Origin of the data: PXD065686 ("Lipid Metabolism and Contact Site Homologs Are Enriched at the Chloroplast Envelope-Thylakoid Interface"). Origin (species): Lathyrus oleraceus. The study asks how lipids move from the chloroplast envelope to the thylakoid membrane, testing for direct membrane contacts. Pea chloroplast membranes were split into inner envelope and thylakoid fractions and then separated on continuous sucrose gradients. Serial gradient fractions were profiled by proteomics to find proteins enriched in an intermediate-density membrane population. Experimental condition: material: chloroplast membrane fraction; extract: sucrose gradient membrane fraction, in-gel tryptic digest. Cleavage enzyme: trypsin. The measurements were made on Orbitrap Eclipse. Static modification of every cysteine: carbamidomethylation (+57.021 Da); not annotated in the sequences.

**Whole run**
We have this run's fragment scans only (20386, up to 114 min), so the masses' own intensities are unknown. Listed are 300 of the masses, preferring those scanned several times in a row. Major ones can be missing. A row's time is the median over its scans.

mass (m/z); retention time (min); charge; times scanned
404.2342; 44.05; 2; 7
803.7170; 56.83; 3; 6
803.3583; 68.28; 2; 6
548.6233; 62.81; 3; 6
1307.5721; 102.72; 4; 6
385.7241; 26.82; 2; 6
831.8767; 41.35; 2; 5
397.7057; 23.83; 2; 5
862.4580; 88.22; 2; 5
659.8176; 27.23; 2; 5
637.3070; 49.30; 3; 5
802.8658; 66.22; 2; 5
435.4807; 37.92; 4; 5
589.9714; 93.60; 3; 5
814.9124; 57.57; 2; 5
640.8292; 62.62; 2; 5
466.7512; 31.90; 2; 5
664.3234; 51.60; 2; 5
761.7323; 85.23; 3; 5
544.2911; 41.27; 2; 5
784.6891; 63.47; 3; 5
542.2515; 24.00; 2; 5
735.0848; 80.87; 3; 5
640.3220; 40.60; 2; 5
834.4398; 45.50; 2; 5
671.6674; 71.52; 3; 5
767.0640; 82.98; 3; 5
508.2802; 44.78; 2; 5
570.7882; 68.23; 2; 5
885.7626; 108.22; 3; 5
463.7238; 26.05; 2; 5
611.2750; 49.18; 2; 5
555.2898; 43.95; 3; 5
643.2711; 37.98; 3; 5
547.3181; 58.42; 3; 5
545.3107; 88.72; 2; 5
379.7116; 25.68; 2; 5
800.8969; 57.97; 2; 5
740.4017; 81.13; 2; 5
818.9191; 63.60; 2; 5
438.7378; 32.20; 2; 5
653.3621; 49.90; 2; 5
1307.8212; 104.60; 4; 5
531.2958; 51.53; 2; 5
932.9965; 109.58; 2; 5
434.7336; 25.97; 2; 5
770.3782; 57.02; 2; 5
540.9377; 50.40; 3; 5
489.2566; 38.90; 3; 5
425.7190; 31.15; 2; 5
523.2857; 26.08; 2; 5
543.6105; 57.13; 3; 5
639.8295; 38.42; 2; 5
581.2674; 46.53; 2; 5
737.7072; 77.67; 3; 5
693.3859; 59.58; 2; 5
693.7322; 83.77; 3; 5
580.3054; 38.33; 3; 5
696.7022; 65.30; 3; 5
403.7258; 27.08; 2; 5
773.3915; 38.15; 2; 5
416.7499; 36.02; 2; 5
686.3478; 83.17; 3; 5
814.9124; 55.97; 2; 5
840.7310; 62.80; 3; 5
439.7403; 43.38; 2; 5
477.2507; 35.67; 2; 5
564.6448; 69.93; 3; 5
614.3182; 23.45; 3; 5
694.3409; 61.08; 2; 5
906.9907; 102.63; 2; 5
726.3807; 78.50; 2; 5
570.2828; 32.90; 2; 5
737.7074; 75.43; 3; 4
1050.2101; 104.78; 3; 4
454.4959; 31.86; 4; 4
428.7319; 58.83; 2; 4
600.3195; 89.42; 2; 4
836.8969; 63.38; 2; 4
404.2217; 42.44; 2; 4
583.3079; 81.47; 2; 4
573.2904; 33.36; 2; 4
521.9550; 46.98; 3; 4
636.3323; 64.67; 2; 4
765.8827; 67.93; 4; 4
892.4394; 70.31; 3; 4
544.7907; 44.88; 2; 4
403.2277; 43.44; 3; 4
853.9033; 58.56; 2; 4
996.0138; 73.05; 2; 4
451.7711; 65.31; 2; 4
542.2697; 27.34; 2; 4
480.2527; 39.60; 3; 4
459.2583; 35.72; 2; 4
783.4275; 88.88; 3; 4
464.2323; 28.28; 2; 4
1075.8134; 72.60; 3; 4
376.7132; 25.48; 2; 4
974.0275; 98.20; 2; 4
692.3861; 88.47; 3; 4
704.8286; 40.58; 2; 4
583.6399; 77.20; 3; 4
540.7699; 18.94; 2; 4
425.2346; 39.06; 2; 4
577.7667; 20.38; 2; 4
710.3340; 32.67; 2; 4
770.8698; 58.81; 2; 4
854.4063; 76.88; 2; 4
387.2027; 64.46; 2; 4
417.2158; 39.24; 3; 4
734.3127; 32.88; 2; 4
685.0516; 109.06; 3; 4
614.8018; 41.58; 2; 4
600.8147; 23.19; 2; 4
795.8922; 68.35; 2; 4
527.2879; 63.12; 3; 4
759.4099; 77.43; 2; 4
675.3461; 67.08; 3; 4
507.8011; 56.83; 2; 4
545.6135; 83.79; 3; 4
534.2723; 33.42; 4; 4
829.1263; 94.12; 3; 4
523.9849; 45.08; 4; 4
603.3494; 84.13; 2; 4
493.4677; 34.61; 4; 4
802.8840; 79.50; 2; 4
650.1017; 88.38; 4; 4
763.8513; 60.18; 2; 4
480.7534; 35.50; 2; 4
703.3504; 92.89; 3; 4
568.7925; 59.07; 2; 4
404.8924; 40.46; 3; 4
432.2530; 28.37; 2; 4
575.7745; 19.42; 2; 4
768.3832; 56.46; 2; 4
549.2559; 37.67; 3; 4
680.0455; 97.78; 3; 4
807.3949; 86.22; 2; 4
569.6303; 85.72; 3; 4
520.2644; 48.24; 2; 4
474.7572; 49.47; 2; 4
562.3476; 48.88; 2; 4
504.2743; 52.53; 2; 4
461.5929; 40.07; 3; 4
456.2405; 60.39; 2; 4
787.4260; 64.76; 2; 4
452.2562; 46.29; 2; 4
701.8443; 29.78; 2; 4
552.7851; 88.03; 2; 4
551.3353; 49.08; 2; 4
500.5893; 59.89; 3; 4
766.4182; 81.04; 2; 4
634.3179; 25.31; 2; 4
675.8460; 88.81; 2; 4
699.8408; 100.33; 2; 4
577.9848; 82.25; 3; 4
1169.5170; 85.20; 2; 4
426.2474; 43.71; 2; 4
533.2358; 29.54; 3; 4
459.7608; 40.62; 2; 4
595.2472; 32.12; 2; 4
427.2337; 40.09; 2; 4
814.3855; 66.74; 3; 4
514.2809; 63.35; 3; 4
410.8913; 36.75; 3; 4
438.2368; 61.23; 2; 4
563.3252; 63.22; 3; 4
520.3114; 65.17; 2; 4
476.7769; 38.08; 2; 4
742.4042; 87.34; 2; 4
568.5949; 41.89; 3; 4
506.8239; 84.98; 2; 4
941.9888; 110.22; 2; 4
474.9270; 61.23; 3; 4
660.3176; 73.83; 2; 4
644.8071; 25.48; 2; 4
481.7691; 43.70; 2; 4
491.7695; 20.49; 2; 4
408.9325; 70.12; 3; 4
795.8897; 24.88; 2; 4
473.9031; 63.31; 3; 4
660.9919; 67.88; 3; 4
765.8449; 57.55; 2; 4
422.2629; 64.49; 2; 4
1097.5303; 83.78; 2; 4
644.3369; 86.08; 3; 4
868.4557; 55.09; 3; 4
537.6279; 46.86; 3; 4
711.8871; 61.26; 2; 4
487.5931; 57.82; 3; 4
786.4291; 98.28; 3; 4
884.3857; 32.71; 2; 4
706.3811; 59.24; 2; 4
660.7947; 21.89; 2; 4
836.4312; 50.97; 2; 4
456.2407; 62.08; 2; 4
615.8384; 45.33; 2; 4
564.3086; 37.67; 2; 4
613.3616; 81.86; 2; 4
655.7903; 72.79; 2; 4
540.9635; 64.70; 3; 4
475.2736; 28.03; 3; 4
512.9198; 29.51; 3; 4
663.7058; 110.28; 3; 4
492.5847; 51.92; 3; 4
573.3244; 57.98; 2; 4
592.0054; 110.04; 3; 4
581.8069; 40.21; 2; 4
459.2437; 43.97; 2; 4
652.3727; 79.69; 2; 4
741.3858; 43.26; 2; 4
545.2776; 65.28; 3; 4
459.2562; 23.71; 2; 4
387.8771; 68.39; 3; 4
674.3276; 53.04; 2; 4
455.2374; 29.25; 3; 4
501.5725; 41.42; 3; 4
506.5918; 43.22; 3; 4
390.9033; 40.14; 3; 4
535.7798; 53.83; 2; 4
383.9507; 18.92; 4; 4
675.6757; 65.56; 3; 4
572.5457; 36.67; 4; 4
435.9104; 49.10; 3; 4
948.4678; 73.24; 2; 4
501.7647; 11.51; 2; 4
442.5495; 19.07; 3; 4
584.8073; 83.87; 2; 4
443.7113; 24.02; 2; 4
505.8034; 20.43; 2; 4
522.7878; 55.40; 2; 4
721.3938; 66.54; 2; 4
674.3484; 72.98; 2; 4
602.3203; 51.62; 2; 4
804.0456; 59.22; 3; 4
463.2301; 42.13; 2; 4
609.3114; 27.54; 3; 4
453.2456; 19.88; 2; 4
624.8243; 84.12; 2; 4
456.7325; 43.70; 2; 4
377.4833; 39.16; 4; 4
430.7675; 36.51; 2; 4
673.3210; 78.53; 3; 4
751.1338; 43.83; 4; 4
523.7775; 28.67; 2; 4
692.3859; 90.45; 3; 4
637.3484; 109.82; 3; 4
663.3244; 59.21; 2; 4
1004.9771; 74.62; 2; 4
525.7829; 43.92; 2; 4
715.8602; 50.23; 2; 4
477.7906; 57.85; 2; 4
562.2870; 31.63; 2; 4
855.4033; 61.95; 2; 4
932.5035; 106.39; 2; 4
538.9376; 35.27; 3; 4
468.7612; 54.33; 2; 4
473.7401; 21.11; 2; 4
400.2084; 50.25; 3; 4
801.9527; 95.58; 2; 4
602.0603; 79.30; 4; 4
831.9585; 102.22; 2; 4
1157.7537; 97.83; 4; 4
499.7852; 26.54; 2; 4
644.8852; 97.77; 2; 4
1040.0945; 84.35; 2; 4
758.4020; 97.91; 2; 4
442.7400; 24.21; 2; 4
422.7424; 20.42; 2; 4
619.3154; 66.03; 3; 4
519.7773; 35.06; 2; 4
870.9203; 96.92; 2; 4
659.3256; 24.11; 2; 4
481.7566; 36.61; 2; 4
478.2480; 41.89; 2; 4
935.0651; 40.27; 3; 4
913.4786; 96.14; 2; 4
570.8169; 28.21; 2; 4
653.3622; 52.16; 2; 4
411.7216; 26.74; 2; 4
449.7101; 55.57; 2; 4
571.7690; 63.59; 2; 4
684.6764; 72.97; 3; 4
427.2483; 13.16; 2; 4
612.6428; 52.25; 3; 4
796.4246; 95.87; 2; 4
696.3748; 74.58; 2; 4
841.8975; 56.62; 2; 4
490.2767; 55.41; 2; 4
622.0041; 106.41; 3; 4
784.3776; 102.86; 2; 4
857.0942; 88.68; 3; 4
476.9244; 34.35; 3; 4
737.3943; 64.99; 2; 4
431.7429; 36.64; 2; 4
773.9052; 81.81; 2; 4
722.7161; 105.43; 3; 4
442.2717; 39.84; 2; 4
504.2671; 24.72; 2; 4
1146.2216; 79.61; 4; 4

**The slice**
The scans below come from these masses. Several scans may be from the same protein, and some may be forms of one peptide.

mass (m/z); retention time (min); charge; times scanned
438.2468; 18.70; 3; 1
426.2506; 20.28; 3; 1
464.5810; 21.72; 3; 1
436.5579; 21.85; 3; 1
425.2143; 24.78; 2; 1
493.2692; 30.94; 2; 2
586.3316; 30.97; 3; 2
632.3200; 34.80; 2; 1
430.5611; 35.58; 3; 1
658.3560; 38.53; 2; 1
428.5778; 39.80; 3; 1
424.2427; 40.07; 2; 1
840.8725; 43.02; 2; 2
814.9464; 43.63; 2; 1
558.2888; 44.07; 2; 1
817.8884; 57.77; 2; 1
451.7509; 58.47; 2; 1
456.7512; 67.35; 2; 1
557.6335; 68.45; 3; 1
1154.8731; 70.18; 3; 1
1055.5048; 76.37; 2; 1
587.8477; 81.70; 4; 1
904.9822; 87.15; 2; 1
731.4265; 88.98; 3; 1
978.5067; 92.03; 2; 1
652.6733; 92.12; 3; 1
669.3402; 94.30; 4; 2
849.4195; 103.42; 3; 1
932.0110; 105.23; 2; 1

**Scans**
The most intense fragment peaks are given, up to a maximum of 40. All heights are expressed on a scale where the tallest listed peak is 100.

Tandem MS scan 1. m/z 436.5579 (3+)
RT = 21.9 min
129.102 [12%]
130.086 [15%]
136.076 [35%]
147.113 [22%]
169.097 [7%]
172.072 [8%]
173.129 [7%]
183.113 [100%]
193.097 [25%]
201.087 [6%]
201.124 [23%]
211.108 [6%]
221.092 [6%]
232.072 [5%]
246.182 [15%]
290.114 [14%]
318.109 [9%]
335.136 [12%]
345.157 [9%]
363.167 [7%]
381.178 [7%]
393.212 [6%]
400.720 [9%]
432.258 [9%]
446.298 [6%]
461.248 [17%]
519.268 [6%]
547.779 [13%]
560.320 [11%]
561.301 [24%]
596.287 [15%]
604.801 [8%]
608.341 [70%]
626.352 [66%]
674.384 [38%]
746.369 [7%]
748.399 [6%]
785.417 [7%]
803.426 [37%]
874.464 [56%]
Peak assignments: y1-18 129.102; y1-17 130.086; immonium Y 136.076; y1 147.113; int. NGY 335.136; y6-18^2 393.212; y3 432.258; y8^2 519.268; y9^2 547.779; y4 561.301; y10-17^2 596.287; y10^2 604.801; y5 674.384; y6-18 785.417; y6 803.426; y7 874.464
Shortlist:
  VNGYAEIEREK, very strong, 99%
Source protein: ATP synthase subunit b, chloroplastic (atpF, P08214)

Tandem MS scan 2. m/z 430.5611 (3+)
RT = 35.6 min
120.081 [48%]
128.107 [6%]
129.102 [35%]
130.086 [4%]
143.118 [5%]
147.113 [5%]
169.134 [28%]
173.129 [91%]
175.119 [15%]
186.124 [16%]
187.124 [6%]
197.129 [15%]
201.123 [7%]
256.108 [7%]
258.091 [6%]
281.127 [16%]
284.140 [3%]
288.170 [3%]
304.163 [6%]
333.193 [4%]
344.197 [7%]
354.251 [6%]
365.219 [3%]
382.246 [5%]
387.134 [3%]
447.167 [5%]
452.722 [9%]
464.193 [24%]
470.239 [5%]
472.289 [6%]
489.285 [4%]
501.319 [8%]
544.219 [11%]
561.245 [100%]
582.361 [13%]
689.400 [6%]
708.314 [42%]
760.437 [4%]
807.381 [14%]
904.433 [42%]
Peak assignments: immonium F 120.081; int. PV-28 169.134; a2 173.129; y1 175.119; int. GK 186.124; int. PV 197.129; b2 201.123; int. PC 258.091; y4^2 281.127; y2 304.163; int. PVF 344.197; b7^2 365.219; int. GKPV 382.246; int. PCE 387.134; y3-17 447.167; y7^2 452.722; y3 464.193; int. KPVF 472.289; y4-17 544.219; y4 561.245; b6 582.361; y5 708.314; y6 807.381; y7 904.433
Shortlist:
  SIGKPVFPCER, very strong, 99%
Source protein: Sulfhydryl oxidase (KIW84_044609, A0A9D4XI92)

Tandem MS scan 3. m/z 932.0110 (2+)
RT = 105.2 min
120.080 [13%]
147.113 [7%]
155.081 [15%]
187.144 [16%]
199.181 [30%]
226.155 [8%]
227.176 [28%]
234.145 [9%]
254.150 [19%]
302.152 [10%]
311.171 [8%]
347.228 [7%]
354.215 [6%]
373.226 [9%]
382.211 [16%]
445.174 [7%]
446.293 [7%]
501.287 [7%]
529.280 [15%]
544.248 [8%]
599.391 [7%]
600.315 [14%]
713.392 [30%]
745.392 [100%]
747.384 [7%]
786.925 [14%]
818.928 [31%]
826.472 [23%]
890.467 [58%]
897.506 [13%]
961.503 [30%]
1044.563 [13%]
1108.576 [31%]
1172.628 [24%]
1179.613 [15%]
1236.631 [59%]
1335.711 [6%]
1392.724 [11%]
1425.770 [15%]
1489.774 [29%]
Peak assignments: immonium F 120.080; y1 147.113; int. PG 155.081; a2 199.181; b2 227.176; y2 234.145; int. PGV 254.150; int. FPG 302.152; int. PGVG 311.171; y3 347.228; int. PGVGA 382.211; int. PAM[Oxidation]E 445.174; y4 446.293; int. PGVGAF 529.280; int. PAM[Oxidation]EV 544.248; y15-64^2 713.392; y15^2 745.392; y16-64^2 786.925; y16^2 818.928; y8-64 826.472; y8 890.467; y9-64 897.506; y9 961.503; y10 1108.576; y12-64 1172.628; y11 1179.613; y12 1236.631; y13 1335.711; y14 1392.724; y15-64 1425.770; y15 1489.774
Shortlist:
  LIFPGVGAFAPAM[Oxidation]EVLSK, very strong, 99%
Source protein: Imidazole glycerol phosphate synthase hisHF (KIW84_054929, A0A9D4WXC4)

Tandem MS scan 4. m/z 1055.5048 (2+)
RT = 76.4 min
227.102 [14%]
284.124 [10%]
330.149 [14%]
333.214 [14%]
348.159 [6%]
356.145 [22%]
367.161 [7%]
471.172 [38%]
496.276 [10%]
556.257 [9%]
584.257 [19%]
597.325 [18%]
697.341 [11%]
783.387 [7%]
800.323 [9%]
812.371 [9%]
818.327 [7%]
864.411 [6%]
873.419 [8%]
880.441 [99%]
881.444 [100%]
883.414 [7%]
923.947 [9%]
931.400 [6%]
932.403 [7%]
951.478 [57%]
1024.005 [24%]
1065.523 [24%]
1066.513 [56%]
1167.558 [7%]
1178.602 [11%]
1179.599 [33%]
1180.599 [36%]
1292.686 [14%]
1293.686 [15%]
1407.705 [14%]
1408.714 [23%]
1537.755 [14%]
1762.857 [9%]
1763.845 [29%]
Peak assignments: none made
Shortlist: unidentified
Part of the spectrum fits: ISM[Oxidation]PEEDLLNAPGETYSVK [z=2] - y3 333.214; b3 348.159; y4 496.276; y5 597.325; y7 783.387; b7 818.327; y8 880.441; y9 951.478; y10 1065.523; y11 1178.602

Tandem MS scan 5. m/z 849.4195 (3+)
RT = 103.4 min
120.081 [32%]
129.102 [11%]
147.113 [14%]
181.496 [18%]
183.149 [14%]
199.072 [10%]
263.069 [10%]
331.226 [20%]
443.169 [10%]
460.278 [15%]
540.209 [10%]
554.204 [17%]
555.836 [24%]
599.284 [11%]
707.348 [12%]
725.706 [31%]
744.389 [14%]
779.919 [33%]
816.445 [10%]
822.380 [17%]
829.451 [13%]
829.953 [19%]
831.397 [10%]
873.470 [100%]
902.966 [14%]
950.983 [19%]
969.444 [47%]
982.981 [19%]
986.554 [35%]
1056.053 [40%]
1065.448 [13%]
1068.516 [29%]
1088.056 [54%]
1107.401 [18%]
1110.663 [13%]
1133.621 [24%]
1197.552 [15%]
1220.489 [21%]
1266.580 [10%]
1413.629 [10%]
Peak assignments: immonium F 120.081; y1-18 129.102; y1 147.113; y4 460.278; b11^2 599.284; b7 707.348; y7 816.445; b8 822.380; y8 873.470; b9 969.444; y9 986.554; b10 1068.516; y10 1133.621; b11 1197.552; b12-18 1266.580; b13 1413.629
Shortlist:
  NGDVHLADFVESEFLGEQVEAIK, very strong, 99%
Source protein: Ferritin (KIW84_021039, A0A9D4Y7B2)

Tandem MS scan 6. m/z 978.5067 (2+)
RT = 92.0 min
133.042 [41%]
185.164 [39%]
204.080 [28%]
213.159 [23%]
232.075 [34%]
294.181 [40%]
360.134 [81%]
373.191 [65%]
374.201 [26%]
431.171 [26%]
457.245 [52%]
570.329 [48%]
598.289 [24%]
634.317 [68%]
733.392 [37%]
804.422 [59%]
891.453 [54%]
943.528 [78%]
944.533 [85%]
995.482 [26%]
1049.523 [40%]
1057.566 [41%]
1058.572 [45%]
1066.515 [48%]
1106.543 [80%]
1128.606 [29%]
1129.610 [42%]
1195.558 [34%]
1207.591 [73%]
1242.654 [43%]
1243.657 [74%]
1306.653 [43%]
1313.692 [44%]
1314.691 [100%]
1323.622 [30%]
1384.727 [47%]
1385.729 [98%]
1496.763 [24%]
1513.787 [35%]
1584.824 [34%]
Peak assignments: immonium C(cam) 133.042; a2 185.164; b2 213.159; y2 294.181; int. CAQ 360.134; b3 373.191; int. CAQA 431.171; y3 457.245; y4 570.329; y5 733.392; y7 943.528; y7 13C 944.533; y8 1057.566; y8 13C 1058.572; y9 1128.606; y10 1242.654; y11 1313.692; y12 1384.727
Shortlist:
  LVCAQAANANPLYLYFK, very strong, 99%
Source protein: threonine synthase (KIW84_058014, A0A9D4X2Q2)

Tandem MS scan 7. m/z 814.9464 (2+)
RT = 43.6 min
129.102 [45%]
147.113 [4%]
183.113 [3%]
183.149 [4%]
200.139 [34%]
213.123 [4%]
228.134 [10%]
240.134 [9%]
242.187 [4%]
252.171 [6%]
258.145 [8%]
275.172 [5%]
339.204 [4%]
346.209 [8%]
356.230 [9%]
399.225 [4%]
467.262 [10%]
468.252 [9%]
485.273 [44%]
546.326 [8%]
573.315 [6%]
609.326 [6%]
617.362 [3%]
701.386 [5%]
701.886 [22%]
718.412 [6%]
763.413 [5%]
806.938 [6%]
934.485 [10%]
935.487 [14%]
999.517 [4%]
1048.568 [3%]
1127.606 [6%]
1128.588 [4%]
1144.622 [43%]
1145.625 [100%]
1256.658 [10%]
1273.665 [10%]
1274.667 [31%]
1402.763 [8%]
Peak assignments: y1-18 129.102; y1 147.113; a2 200.139; b2 228.134; int. LK 242.187; y2-17 258.145; y2 275.172; b3-17 339.204; y3 346.209; b3 356.230; b4-18 467.262; b4 485.273; y5 546.326; y6 617.362; y13^2 701.386; y7 718.412; y9 934.485; y11-17 1127.606; y11 1144.622; y12 1273.665
Shortlist:
  NLKEPISETASLAQK, very strong, 99%
Source protein: Transmembrane protein (KIW84_071498, A0A9D4ZTS6)

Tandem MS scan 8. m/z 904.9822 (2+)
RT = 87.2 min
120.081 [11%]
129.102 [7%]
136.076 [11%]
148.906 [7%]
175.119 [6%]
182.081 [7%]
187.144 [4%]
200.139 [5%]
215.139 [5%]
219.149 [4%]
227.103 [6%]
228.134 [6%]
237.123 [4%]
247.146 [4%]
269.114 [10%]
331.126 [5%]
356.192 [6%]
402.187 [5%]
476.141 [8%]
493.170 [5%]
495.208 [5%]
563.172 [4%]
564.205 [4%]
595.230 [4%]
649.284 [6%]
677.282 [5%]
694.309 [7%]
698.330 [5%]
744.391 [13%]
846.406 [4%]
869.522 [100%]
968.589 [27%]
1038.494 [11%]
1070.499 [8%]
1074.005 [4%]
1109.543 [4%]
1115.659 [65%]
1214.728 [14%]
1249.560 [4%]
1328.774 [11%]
Peak assignments: immonium F 120.081; immonium Y 136.076; y1 175.119; int. LT-28 187.144; int. LT 215.139; int. VF-28 219.149; int. GGI 228.134; a2 237.123; int. VF 247.146; int. SEN 331.126; b5 595.230; b6-17 677.282; b6 694.309; y9 869.522; y10 968.589; y11 1115.659; y12 1214.728; y13 1328.774
Shortlist:
  YTSENVFVPLTVGGGIR, strong, 90%
Source protein: Imidazole glycerol phosphate synthase hisHF (KIW84_054929, A0A9D4WXC4)

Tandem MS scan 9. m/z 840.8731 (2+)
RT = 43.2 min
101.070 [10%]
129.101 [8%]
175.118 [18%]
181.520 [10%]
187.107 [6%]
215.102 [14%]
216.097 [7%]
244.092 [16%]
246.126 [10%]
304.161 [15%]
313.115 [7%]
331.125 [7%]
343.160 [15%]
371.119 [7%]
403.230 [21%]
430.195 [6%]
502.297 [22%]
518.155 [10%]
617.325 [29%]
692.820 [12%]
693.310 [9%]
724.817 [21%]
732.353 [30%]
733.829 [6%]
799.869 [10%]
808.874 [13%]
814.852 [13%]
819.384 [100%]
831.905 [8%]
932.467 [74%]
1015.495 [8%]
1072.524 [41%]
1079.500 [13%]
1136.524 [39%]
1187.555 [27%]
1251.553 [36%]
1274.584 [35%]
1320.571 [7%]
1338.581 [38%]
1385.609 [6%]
Peak assignments: immonium Q 101.070; y1 175.118; a2 187.107; b2 215.102; int. QS 216.097; int. DQ 244.092; y2 304.161; int. DQS-18 313.115; int. DQS 331.125; b3 343.160; y3 403.230; b4 430.195; y4 502.297; y5 617.325; y13-18^2 724.817; y6 732.353; y13^2 733.829; prec-64^2 808.874; y7 819.384; y8 932.467; y10-64 1072.524; y9 1079.500; y10 1136.524; y11-64 1187.555; y11 1251.553; y12-64 1274.584; y12-18 1320.571; y12 1338.581
Shortlist:
  VDQSDGM[Oxidation]LSDDVVER, very strong, 99%
Source protein: Ferulic acid decarboxylase 1 (KIW84_046432, A0A9D5AY76)

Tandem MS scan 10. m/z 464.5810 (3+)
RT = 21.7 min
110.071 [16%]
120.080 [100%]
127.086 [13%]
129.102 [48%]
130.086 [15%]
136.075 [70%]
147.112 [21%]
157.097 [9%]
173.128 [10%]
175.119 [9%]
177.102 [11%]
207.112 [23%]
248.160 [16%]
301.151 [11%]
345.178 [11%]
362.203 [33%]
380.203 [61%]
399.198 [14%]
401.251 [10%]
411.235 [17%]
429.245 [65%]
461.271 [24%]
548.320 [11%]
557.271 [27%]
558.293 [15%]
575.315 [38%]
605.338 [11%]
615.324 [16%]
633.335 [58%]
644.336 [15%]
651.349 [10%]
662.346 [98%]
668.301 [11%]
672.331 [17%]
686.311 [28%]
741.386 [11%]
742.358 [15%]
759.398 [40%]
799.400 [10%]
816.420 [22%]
Peak assignments: immonium F 120.080; y1-18 129.102; y1-17 130.086; y1 147.112; int. GV 157.097; y2 248.160; int. SNV 301.151; y3-17 345.178; y3 362.203; y7^2 380.203; a5 401.251; b5-18 411.235; b5 429.245; y4 461.271; y5 575.315; a7 605.338; b7-18 615.324; b7 633.335; y6-18 644.336; y6 662.346; y7-18 741.386; y7 759.398; y8 816.420
Shortlist:
  KSGVGFGPSNVNTK, very strong, 99%
Source protein: Protein LOW PSII ACCUMULATION 2, chloroplastic (KIW84_074774, A0A9D4ZYK2)

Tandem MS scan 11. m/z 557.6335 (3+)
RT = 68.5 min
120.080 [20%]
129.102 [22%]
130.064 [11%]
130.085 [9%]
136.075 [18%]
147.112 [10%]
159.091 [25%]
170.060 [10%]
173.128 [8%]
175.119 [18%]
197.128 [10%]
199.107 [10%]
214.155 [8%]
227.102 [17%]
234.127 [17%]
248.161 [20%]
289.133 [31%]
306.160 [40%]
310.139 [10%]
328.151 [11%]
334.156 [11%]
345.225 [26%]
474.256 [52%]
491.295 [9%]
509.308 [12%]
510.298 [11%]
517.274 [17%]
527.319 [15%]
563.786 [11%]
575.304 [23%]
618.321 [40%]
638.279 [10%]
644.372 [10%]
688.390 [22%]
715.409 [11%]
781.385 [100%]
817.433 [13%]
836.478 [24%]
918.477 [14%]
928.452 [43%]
Peak assignments: y1-18 129.102; y1-17 130.085; y1 147.112; a2 214.155; y2 248.161; int. TPE-18 310.139; int. TPE 328.151; y4 474.256; b5-18 509.308; b5-17 510.298; b5 527.319; y10-18^2 563.786; y5 575.304; y6 688.390; y7 817.433; y8 918.477
Shortlist:
  QLALTPETELTPETK, very strong, 99%
Source protein: Acyl carrier protein (KIW84_071016, A0A9D4ZVC3)

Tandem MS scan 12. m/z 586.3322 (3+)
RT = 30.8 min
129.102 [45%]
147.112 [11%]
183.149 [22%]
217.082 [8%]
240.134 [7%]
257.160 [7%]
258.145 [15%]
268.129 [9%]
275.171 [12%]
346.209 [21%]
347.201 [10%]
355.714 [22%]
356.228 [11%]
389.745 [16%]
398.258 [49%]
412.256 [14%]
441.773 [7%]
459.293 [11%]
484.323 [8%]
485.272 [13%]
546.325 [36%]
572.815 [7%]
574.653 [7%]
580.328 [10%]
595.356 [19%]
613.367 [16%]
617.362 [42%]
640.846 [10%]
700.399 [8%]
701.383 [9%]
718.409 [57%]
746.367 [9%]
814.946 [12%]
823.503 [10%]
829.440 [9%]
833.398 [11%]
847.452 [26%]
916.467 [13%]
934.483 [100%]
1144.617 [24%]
Against scan 7, this peptide measures about 128.10 Da heavier. The peaks in common include scan 7's y2, y3, y5, y6, y7, y9, y11 and y13^2. Shifted by that mass: scan 7's b2 to 356.228 (b3 here), b3 to 484.323 (b4 here), b4 to 613.367 (b5 here).
Peak assignments: y1-18 129.102; y1 147.112; int. SE 217.082; y2-18 257.160; y2-17 258.145; y2 275.171; y3 346.209; b6-17^2 347.201; b6^2 355.714; b3 356.228; b7^2 412.256; y4 459.293; b4 484.323; int. NLKE 485.272; y5 546.325; y11^2 572.815; prec-18^3 580.328; b5-18 595.356; b5 613.367; y6 617.362; b12-18^2 640.846; y7-18 700.399; y13^2 701.383; y7 718.409; y15^2 814.946; b7 823.503; y8-18 829.440; y8 847.452; y9-18 916.467; y9 934.483; y11 1144.617
Shortlist:
  KNLKEPISETASLAQK, very strong, 99%
Source protein: Transmembrane protein (KIW84_071498, A0A9D4ZTS6)

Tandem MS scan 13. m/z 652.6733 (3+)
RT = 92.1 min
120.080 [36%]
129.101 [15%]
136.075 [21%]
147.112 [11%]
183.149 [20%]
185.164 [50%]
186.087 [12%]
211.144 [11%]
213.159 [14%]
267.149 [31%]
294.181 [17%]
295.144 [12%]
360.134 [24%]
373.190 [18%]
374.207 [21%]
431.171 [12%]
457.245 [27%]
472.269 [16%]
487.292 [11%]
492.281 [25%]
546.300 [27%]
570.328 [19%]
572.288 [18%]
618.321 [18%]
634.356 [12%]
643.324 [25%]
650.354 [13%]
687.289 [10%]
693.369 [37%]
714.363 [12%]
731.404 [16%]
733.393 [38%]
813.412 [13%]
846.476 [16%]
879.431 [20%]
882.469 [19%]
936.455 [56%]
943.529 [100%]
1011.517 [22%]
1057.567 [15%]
The same neutral mass as scan 6, in a different charge state and at about the same time. Recurring here: that scan's b2, b3, y2, y3, y4, y5, y7 and y8.
Peak assignments: immonium F 120.080; y1-18 129.101; immonium Y 136.075; y1 147.112; int. PL-28 183.149; a2 185.164; int. AN 186.087; int. PL 211.144; b2 213.159; y2 294.181; int. CAQ 360.134; b3 373.190; int. PLY 374.207; int. CAQA 431.171; y3 457.245; y7^2 472.269; int. PLYL 487.292; y4 570.328; b5 572.288; b6 643.324; int. PLYLY 650.354; b7 714.363; y5 733.393; y6 846.476; y7 943.529; y8 1057.567
Shortlist:
  LVCAQAANANPLYLYFK, very strong, 99%
Source protein: threonine synthase (KIW84_058014, A0A9D4X2Q2)
Apparently also in the isolation window: FFETFAAPFTK [z=2] - b2 295.144; y4 492.281; y6 634.356; y8 882.469; y9 1011.517

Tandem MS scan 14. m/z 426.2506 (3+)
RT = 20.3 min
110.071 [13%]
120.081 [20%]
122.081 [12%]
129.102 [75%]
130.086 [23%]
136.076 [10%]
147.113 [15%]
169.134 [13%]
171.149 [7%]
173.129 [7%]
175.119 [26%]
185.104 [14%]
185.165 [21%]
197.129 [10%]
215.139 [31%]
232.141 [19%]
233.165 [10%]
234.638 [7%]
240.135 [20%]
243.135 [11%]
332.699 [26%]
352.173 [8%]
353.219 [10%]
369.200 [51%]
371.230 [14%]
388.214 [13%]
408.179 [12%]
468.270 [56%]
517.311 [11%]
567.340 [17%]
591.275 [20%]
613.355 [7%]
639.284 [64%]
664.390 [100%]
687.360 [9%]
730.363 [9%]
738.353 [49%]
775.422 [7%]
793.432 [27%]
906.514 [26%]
Peak assignments: immonium H 110.071; int. PV-28 169.134; y1 175.119; y3^2 185.104; int. PV 197.129; a2 215.139; y2 232.141; y4^2 234.638; b2 243.135; y6^2 332.699; y3-17 352.173; b3-18 353.219; y3 369.200; b3 371.230; y7-18^2 388.214; y4 468.270; y5 567.340; b5 613.355; y6 664.390; y7-18 775.422; y7 793.432; y8 906.514
Shortlist:
  IEKLEPVVHGR, very strong, 99%
Source protein: 7-hydroxymethyl chlorophyll a reductase, chloroplastic (KIW84_063495, A0A9D4W8Y7)

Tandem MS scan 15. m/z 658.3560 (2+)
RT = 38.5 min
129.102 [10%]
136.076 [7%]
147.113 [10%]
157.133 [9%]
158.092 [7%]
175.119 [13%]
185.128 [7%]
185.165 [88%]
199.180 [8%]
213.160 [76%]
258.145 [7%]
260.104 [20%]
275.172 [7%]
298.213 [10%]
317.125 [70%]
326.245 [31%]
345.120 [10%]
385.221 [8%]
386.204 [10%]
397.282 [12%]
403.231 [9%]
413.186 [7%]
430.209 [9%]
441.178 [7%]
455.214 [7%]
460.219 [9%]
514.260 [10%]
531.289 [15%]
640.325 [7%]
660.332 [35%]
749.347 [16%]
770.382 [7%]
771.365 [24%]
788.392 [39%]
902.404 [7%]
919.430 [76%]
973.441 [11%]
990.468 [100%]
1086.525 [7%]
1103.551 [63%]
Peak assignments: y1-18 129.102; y1 147.113; int. LA-28 157.133; int. LA 185.128; a2 185.165; b2 213.160; y2-17 258.145; int. MQ 260.104; y2 275.172; int. LLA 298.213; b3 326.245; y3-18 385.221; y3-17 386.204; b4 397.282; y3 403.231; y7^2 460.219; y4-17 514.260; y4 531.289; y5 660.332; y6-18 770.382; y6-17 771.365; y6 788.392; y7-17 902.404; y7 919.430; y8-17 973.441; y8 990.468; y9-17 1086.525; y9 1103.551
Shortlist:
  VLLAMQEQQQK, very strong, 99%
Source protein: Transmembrane protein (KIW84_071498, A0A9D4ZTS6)

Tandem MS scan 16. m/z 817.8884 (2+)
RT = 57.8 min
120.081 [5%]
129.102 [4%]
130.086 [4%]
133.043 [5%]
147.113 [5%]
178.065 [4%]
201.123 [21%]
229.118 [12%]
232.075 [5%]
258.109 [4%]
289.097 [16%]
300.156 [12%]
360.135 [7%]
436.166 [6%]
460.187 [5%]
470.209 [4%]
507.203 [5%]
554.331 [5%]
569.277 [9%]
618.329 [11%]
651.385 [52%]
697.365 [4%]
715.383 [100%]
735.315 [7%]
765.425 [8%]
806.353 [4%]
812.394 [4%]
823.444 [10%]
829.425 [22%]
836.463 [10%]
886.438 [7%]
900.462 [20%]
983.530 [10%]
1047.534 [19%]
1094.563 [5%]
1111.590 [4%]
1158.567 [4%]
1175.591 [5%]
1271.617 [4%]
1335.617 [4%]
Peak assignments: immonium F 120.081; y1-18 129.102; y1-17 130.086; immonium C(cam) 133.043; y1 147.113; a2 201.123; b2 229.118; int. AC 232.075; int. CQ 289.097; b3 300.156; int. ACQ 360.135; int. CQF 436.166; b4 460.187; int. PPM[Oxidation]Q 470.209; int. ACQF 507.203; y5-64 554.331; int. PPM[Oxidation]QV 569.277; y5 618.329; y6-64 651.385; y6 715.383; b6 735.315; y7-64 765.425; b7 806.353; y7-17 812.394; y7 829.425; y8-64 836.463; y8 900.462; y9-64 983.530; y9 1047.534; y10-64 1111.590; y10-17 1158.567; y10 1175.591; y11-64 1271.617; y11 1335.617
Shortlist:
  DLACQFANPPM[Oxidation]QVK, very strong, 99%
Source protein: threonine synthase (KIW84_058014, A0A9D4X2Q2)

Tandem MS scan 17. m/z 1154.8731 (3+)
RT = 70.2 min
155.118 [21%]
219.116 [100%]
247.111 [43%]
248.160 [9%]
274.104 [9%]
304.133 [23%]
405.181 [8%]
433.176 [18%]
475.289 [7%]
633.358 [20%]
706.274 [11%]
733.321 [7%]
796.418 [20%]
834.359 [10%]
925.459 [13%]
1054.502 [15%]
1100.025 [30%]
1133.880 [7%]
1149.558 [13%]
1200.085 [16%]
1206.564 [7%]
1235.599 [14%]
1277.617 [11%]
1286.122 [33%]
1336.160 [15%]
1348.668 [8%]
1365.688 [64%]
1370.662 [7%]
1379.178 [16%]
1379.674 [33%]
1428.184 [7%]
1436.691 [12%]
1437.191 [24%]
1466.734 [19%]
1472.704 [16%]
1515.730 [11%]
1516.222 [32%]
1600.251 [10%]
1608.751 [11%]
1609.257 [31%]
Peak assignments: none made
Shortlist: unassigned

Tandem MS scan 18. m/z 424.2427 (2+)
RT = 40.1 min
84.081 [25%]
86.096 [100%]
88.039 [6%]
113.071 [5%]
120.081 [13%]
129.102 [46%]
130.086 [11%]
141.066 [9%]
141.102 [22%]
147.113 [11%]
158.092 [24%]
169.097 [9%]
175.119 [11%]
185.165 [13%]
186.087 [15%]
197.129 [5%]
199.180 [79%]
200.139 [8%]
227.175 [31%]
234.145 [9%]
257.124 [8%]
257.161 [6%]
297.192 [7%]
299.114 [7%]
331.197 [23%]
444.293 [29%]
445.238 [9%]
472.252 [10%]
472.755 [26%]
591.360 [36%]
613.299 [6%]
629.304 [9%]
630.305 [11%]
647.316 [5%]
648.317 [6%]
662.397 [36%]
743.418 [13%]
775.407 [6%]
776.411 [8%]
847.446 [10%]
Peak assignments: immonium L/I 86.096; immonium F 120.081; a2 158.092; y1 175.119; b2 186.087; b3 257.124; y2-17 257.161; y4 444.293; y5 591.360; y6 662.397
Shortlist:
  NAAFGIVR, very strong, 99%
Source protein: Embryo defective (KIW84_075213, A0A9D4VT54)

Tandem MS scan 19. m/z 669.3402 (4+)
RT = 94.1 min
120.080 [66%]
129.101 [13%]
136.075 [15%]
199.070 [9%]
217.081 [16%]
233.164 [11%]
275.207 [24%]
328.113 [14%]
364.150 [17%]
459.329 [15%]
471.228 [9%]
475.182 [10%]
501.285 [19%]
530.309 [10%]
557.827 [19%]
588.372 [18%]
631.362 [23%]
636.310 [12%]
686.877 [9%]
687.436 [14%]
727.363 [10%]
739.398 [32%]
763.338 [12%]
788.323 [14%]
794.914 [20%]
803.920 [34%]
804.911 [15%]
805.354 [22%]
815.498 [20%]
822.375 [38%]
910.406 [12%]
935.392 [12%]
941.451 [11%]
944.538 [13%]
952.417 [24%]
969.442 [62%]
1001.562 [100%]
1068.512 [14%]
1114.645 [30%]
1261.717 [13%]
Compared with scan 5, the neutral mass is about 128.10 Da heavier. The peaks in common include scan 5's b8, b9 and b10. Moved by the same mass: scan 5's y1 to 275.207 (y2 here), y4 to 588.372 (y5 here), y7 to 944.538 (y8 here), y8 to 1001.562 (y9 here), y9 to 1114.645 (y10 here).
Peak assignments: immonium F 120.080; y1-18 129.101; int. ES-18 199.070; int. ES 217.081; y2 275.207; int. SEF 364.150; y4 459.329; y9^2 501.285; y10^2 557.827; y5 588.372; y11^2 631.362; b6 636.310; y12-18^2 686.877; y6 687.436; y13^2 739.398; y14-18^2 794.914; y14^2 803.920; b8-17 805.354; y7 815.498; b8 822.375; a9 941.451; y8 944.538; b9-17 952.417; b9 969.442; y9 1001.562; b10 1068.512; y10 1114.645; y11 1261.717
Shortlist:
  NGDVHLADFVESEFLGEQVEAIKK, very strong, 99%
Source protein: Ferritin (KIW84_021039, A0A9D4Y7B2)

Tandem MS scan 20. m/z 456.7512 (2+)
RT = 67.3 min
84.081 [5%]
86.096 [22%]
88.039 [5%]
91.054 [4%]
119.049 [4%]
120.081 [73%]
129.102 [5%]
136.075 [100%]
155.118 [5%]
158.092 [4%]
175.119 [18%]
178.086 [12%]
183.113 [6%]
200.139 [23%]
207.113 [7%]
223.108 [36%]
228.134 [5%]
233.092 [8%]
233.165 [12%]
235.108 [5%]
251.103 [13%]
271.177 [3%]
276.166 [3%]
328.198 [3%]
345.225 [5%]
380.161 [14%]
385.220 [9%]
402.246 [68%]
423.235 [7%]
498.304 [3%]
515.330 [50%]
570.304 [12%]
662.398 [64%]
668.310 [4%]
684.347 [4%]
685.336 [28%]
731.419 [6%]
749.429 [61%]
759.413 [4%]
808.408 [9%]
Peak assignments: immonium L/I 86.096; immonium F 120.081; immonium Y 136.075; y1-17 158.092; y1 175.119; int. SF-28 207.113; a2 223.108; int. LGG 228.134; b2-18 233.092; int. SF 235.108; b2 251.103; y2-17 271.177; y3-17 328.198; y3 345.225; b3-18 380.161; y4-17 385.220; y4 402.246; y5-17 498.304; y5 515.330; y6 662.398; y7-18 731.419; y7 749.429
Shortlist:
  YSFLGGLR, very strong, 99%
Source protein: NAD(P)H-quinone oxidoreductase subunit 1, chloroplastic (ndhA, A0A0F6NG26)

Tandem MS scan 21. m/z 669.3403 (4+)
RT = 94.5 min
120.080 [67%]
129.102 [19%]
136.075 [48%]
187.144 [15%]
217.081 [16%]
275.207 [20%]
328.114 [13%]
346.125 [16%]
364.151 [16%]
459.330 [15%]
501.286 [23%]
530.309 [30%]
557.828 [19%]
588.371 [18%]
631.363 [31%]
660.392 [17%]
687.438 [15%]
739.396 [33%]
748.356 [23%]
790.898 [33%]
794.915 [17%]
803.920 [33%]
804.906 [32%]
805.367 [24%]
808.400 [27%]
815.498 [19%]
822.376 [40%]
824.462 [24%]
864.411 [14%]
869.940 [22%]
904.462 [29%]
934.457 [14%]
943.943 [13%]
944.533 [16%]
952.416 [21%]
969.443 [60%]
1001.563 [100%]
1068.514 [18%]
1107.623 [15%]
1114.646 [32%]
The same precursor as scan 19 and at about the same time. The peaks in common include that scan's y8, y9, y9^2, y10, y10^2, y11^2, y13^2 and y14^2.
Peak assignments: immonium F 120.080; y1-18 129.102; int. ES 217.081; y2 275.207; int. ESE-18 328.114; int. ESE 346.125; int. SEF 364.151; y4 459.330; y9^2 501.286; y10^2 557.828; y5 588.371; y11^2 631.363; y6 687.438; y13^2 739.396; y14-18^2 794.915; y14^2 803.920; y7 815.498; b8 822.376; y8 944.533; b9-17 952.416; b9 969.443; y9 1001.563; b10 1068.514; y10 1114.646
Shortlist:
  NGDVHLADFVESEFLGEQVEAIKK, very strong, 99%
Source protein: Ferritin (KIW84_021039, A0A9D4Y7B2)
Apparently also in the isolation window: RPIYYDEGTRPM[Oxidation]LYDEGLEITK [z=4] - b4 530.309; y6 660.392; b6 808.400; y8 904.462

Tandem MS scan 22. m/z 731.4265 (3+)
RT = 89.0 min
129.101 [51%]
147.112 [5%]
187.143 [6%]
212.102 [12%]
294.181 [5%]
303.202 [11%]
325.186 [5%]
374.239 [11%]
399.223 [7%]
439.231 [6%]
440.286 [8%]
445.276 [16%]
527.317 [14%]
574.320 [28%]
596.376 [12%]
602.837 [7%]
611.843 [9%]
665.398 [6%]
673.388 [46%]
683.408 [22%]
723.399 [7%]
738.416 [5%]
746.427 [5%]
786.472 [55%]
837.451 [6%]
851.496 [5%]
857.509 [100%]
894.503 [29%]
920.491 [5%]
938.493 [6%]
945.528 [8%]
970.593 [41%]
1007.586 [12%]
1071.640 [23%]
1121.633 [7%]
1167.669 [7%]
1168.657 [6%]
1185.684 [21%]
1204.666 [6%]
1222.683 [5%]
Peak assignments: a2 129.101; y1 147.112; int. PN 212.102; y3 303.202; int. PNL 325.186; y4 374.239; int. PTLS 399.223; int. PNLN 439.231; int. KPTL 440.286; y5 445.276; y11-18^2 527.317; y6 574.320; b6 596.376; b12-18^2 602.837; b12^2 611.843; b7-18 665.398; y7 673.388; b7 683.408; y15-18^2 746.427; y8 786.472; y9 857.509; b9 894.503; y10 970.593; b10 1007.586; y11 1071.640; b11 1121.633; y12-18 1167.669; y12-17 1168.657; y12 1185.684; b12-18 1204.666; b12 1222.683
Shortlist:
  GVKPTLSPNLNTLALVEAAGVK, very strong, 99%
Source protein: 7-hydroxymethyl chlorophyll a reductase, chloroplastic (KIW84_063495, A0A9D4W8Y7)

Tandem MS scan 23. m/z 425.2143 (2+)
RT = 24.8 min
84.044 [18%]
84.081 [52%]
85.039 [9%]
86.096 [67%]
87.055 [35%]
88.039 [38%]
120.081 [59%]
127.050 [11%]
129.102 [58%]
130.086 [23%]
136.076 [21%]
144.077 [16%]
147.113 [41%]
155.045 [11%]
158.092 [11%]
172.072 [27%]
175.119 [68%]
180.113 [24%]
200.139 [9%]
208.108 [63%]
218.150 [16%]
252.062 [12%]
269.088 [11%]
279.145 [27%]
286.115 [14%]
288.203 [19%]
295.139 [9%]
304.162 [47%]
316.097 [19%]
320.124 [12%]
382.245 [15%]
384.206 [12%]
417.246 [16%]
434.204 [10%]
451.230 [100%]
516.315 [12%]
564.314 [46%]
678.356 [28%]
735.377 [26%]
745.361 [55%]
Peak assignments: immonium E-18 84.044; immonium L/I 86.096; a1 87.055; immonium F 120.081; a2 144.077; b2-17 155.045; y1-17 158.092; b2 172.072; y1 175.119; b3-17 269.088; b3 286.115; y2 304.162; y3-17 434.204; y3 451.230; y4 564.314; y5 678.356; y6 735.377
Shortlist:
  NGNIFER, very strong, 99%
Source protein: Uncharacterized protein (KIW84_076172, A0A9D4VX10)

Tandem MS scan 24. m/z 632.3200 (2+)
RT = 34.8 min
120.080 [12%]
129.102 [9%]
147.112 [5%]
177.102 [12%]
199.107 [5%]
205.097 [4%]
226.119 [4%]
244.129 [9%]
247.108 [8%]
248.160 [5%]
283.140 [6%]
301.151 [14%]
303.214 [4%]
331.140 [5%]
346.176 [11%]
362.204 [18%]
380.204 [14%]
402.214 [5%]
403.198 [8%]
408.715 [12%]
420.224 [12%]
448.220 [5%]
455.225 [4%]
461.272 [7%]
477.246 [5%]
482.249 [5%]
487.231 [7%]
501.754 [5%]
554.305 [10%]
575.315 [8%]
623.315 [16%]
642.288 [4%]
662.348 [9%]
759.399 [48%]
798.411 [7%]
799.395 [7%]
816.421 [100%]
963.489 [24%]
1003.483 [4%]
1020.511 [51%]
Against scan 10, this peptide measures about 128.10 Da lighter. Recurring here: that scan's y2, y3, y4, y5, y6, y7, y7^2 and y8. Shifted by that mass: scan 10's b5 to 301.151 (b4 here).
Peak assignments: immonium F 120.080; y1-18 129.102; y1 147.112; int. GF-28 177.102; int. GF 205.097; b3-18 226.119; b3 244.129; y2 248.160; b4-18 283.140; b4 301.151; y3 362.204; y7^2 380.204; y8^2 408.715; a5 420.224; b5 448.220; y4 461.272; y9^2 482.249; b6-18 487.231; y10-18^2 501.754; y5 575.315; prec-18^2 623.315; y6 662.348; y7 759.399; y8-18 798.411; y8-17 799.395; y8 816.421; y9 963.489; y10-17 1003.483; y10 1020.511
Shortlist:
  SGVGFGPSNVNTK, very strong, 99%
Source protein: Protein LOW PSII ACCUMULATION 2, chloroplastic (KIW84_074774, A0A9D4ZYK2)

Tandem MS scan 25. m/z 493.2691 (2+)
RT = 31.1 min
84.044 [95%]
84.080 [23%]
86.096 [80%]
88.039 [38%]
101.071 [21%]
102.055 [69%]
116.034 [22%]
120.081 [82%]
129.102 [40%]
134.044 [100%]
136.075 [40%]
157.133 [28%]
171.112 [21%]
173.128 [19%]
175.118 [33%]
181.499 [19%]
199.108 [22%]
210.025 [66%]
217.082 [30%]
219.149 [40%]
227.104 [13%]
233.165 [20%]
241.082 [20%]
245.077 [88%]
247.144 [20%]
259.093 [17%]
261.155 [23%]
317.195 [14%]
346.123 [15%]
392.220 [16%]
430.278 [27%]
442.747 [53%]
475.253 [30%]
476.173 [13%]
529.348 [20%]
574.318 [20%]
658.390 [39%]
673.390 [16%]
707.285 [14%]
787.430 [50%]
Peak assignments: immonium E-18 84.044; immonium L/I 86.096; immonium E 102.055; a2 171.112; y1 175.118; b2 199.108; y3 317.195; y4 430.278; y8^2 442.747; y5 529.348; y6 658.390; y7 787.430
Shortlist:
  TPEEVLAAR, very strong, 99%
Source protein: 7-hydroxymethyl chlorophyll a reductase, chloroplastic (KIW84_063495, A0A9D4W8Y7)

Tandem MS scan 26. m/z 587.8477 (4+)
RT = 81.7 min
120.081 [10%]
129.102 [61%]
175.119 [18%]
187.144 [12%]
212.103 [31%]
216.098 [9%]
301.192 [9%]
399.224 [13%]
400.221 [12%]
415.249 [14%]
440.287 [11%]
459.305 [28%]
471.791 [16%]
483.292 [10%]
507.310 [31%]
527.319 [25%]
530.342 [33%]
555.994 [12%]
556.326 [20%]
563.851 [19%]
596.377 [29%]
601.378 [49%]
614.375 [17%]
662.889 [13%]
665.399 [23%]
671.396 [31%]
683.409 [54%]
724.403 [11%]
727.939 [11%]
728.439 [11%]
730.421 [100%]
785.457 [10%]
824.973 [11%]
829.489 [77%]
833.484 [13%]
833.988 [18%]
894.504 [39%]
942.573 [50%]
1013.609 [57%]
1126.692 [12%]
Compared with scan 22, the neutral mass is about 156.10 Da heavier. Recurring here: scan 22's b6, b7 and b9. Shifted by that mass: that scan's y3 to 459.305 (y4 here), y4 to 530.342 (y5 here), y5 to 601.378 (y6 here), y6 to 730.421 (y7 here), y7 to 829.489 (y8 here).
Peak assignments: a2 129.102; y1 175.119; int. PN 212.103; int. NT 216.098; y6^2 301.192; int. PTLS 399.224; int. NTLA 400.221; y8^2 415.249; int. KPTL 440.287; y4 459.305; y9^2 471.791; b5 483.292; y10^2 507.310; y5 530.342; y16^3 555.994; y16^3 13C 556.326; y11^2 563.851; b6 596.377; y6 601.378; y12^2 614.375; y13-17^2 662.889; b7-18 665.399; y13^2 671.396; b7 683.409; y14^2 727.939; y14^2 13C 728.439; y7 730.421; y16-17^2 824.973; y8 829.489; y16^2 833.484; y16^2 13C 833.988; b9 894.504; y9 942.573; y10 1013.609; y11 1126.692
Shortlist:
  GVKPTLSPNLNTLALVEAAGVKR, very strong, 99%
Source protein: 7-hydroxymethyl chlorophyll a reductase, chloroplastic (KIW84_063495, A0A9D4W8Y7)

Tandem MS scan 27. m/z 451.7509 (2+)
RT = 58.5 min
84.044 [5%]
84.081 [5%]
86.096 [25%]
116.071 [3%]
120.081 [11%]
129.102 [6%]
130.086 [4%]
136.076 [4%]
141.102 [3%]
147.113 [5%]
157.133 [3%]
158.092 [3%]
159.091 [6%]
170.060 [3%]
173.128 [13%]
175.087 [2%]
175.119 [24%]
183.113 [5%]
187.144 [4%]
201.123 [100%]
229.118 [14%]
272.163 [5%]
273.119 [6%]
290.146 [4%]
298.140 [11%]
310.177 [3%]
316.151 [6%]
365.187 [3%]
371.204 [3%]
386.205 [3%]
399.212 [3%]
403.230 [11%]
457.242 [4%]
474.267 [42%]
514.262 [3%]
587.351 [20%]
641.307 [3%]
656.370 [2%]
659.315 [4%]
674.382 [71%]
Peak assignments: immonium L/I 86.096; y1-17 158.092; y1 175.119; a2 201.123; b2 229.118; int. SLA 272.163; y2-17 273.119; y2 290.146; b3-18 298.140; b3 316.151; y3-17 386.205; y3 403.230; y4-17 457.242; y4 474.267; y5 587.351; y6-18 656.370; y6 674.382
Shortlist:
  DLSLAIDR, very strong, 99%
Source protein: Lipoxygenase (KIW84_020749, A0A9D4Y5V3)

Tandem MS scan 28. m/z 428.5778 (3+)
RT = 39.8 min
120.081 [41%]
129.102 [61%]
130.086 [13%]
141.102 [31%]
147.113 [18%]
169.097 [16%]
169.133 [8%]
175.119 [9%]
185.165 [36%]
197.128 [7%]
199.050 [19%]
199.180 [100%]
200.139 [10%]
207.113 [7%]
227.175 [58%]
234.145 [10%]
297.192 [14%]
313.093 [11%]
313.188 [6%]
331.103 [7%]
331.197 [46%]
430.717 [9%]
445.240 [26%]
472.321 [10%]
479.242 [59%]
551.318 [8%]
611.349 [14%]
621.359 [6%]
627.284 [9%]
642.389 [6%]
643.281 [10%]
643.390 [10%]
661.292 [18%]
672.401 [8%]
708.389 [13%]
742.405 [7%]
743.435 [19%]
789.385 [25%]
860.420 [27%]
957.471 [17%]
Peak assignments: immonium F 120.081; y1-18 129.102; y1-17 130.086; y1 147.113; int. VP-28 169.133; int. VP 197.128; a2 199.180; b2 227.175; y7^2 430.717; y8^2 479.242; y7 860.420; y8 957.471
Shortlist:
  ILVPDFHQSVK as its M+1 isotope, moderate, 75%
Source protein: 3-ketoacyl-CoA synthase (KIW84_060193, A0A9D4W0P5), if the peptide is right

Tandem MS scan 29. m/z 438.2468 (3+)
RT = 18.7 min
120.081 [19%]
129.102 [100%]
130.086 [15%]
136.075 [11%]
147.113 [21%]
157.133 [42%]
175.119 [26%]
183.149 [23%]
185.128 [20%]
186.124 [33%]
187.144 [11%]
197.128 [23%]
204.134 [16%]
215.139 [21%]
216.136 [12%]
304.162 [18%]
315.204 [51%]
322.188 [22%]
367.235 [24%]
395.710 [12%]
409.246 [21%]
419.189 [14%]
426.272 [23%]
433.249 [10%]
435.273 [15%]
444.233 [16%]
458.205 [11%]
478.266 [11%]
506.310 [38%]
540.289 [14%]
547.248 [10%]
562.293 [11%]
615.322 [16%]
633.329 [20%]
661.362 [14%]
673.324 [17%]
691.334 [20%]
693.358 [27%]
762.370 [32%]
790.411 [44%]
Peak assignments: y1-18 129.102; y1-17 130.086; immonium Y 136.075; y1 147.113; b2 216.136; y3 315.204; y8^2 395.710; b4-17 409.246; b4 426.272; y9^2 444.233; y4 478.266; y5-17 562.293; y7 693.358; y8 790.411
Shortlist:
  SKPIPPGGTYPAK, very strong, 99%
Source protein: 7-hydroxymethyl chlorophyll a reductase, chloroplastic (KIW84_063495, A0A9D4W8Y7)

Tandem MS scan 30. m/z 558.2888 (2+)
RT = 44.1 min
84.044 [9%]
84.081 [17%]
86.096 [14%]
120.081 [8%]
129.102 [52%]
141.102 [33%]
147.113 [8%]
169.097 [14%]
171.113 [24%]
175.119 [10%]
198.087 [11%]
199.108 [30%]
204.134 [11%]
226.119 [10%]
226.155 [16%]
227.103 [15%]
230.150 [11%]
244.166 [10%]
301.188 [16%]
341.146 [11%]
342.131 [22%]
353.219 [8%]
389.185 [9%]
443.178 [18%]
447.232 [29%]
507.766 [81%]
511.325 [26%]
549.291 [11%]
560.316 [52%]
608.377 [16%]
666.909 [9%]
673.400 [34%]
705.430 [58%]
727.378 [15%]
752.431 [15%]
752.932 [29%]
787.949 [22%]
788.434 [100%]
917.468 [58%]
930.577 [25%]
Peak assignments: immonium E-18 84.044; immonium L/I 86.096; a2 171.113; y1 175.119; b2 199.108; int. PE 227.103; int. PED 342.131; b4 443.178; y4 447.232; y9^2 507.766; y5 560.316; y6 673.400; y7 788.434; y8 917.468
Shortlist:
  TPEDILNASR, very strong, 99%
Source protein: Imidazole glycerol phosphate synthase hisHF (KIW84_054929, A0A9D4WXC4)

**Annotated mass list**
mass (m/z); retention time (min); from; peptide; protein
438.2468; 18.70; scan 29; SKPIPPGGTYPAK; 7-hydroxymethyl chlorophyll a reductase, chloroplastic (A0A9D4W8Y7)
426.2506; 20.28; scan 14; IEKLEPVVHGR; 7-hydroxymethyl chlorophyll a reductase, chloroplastic (A0A9D4W8Y7)
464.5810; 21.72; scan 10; KSGVGFGPSNVNTK; Protein LOW PSII ACCUMULATION 2, chloroplastic (A0A9D4ZYK2)
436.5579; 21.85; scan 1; VNGYAEIEREK; atpF
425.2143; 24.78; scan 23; NGNIFER; Uncharacterized protein (A0A9D4VX10)
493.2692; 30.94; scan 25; TPEEVLAAR; 7-hydroxymethyl chlorophyll a reductase, chloroplastic (A0A9D4W8Y7)
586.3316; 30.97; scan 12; KNLKEPISETASLAQK; Transmembrane protein (A0A9D4ZTS6)
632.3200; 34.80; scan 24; SGVGFGPSNVNTK; Protein LOW PSII ACCUMULATION 2, chloroplastic (A0A9D4ZYK2)
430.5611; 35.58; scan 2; SIGKPVFPCER; Sulfhydryl oxidase (A0A9D4XI92)
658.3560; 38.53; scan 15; VLLAMQEQQQK; Transmembrane protein (A0A9D4ZTS6)
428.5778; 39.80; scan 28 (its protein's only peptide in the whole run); ILVPDFHQSVK as its M+1 isotope (uncertain); 3-ketoacyl-CoA synthase (A0A9D4W0P5), if the peptide is right (rests on one peptide)
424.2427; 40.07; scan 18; NAAFGIVR; Embryo defective (A0A9D4VT54)
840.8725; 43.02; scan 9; VDQSDGM[Oxidation]LSDDVVER; Ferulic acid decarboxylase 1 (A0A9D5AY76)
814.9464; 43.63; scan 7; NLKEPISETASLAQK; Transmembrane protein (A0A9D4ZTS6)
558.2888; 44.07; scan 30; TPEDILNASR; Imidazole glycerol phosphate synthase hisHF (A0A9D4WXC4)
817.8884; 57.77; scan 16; DLACQFANPPM[Oxidation]QVK; threonine synthase (A0A9D4X2Q2)
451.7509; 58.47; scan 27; DLSLAIDR; Lipoxygenase (A0A9D4Y5V3)
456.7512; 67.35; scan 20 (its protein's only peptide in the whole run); YSFLGGLR; ndhA (rests on one peptide)
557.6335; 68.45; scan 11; QLALTPETELTPETK; Acyl carrier protein (A0A9D4ZVC3)
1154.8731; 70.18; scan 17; not assigned; -
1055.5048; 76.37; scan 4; not assigned; -
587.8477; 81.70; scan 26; GVKPTLSPNLNTLALVEAAGVKR; 7-hydroxymethyl chlorophyll a reductase, chloroplastic (A0A9D4W8Y7)
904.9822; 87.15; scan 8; YTSENVFVPLTVGGGIR; Imidazole glycerol phosphate synthase hisHF (A0A9D4WXC4)
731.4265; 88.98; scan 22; GVKPTLSPNLNTLALVEAAGVK; 7-hydroxymethyl chlorophyll a reductase, chloroplastic (A0A9D4W8Y7)
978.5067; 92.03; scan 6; LVCAQAANANPLYLYFK; threonine synthase (A0A9D4X2Q2)
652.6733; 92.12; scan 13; LVCAQAANANPLYLYFK; threonine synthase (A0A9D4X2Q2)
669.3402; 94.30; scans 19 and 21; NGDVHLADFVESEFLGEQVEAIKK; Ferritin (A0A9D4Y7B2)
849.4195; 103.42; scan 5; NGDVHLADFVESEFLGEQVEAIK; Ferritin (A0A9D4Y7B2)
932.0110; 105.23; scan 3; LIFPGVGAFAPAM[Oxidation]EVLSK; Imidazole glycerol phosphate synthase hisHF (A0A9D4WXC4)

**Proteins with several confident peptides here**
- Scans 3, 8 and 30: 3 peptides of Imidazole glycerol phosphate synthase hisHF (KIW84_054929, A0A9D4WXC4). These scans cover residues 81-108 and 350-366 of its 580 residues.
- Scans 5, 19 and 21: 2 peptides of Ferritin (KIW84_021039, A0A9D4Y7B2). These scans cover residues 236-259 of its 284 residues.
- Scans 6, 13 and 16: 2 peptides of threonine synthase (KIW84_058014, A0A9D4X2Q2). These scans cover residues 372-388 and 502-515 of its 537 residues.
- Scans 7, 12 and 15: 3 peptides of Transmembrane protein (KIW84_071498, A0A9D4ZTS6). These scans cover residues 182-197 and 222-232 of its 262 residues.
- Scans 10 and 24: 2 peptides of Protein LOW PSII ACCUMULATION 2, chloroplastic (KIW84_074774, A0A9D4ZYK2). These scans cover residues 41-54 of its 170 residues.
- Scans 14, 22, 25, 26 and 29: 5 peptides of 7-hydroxymethyl chlorophyll a reductase, chloroplastic (KIW84_063495, A0A9D4W8Y7). These scans cover residues 35-47, 78-88 and 160-191 of its 450 residues.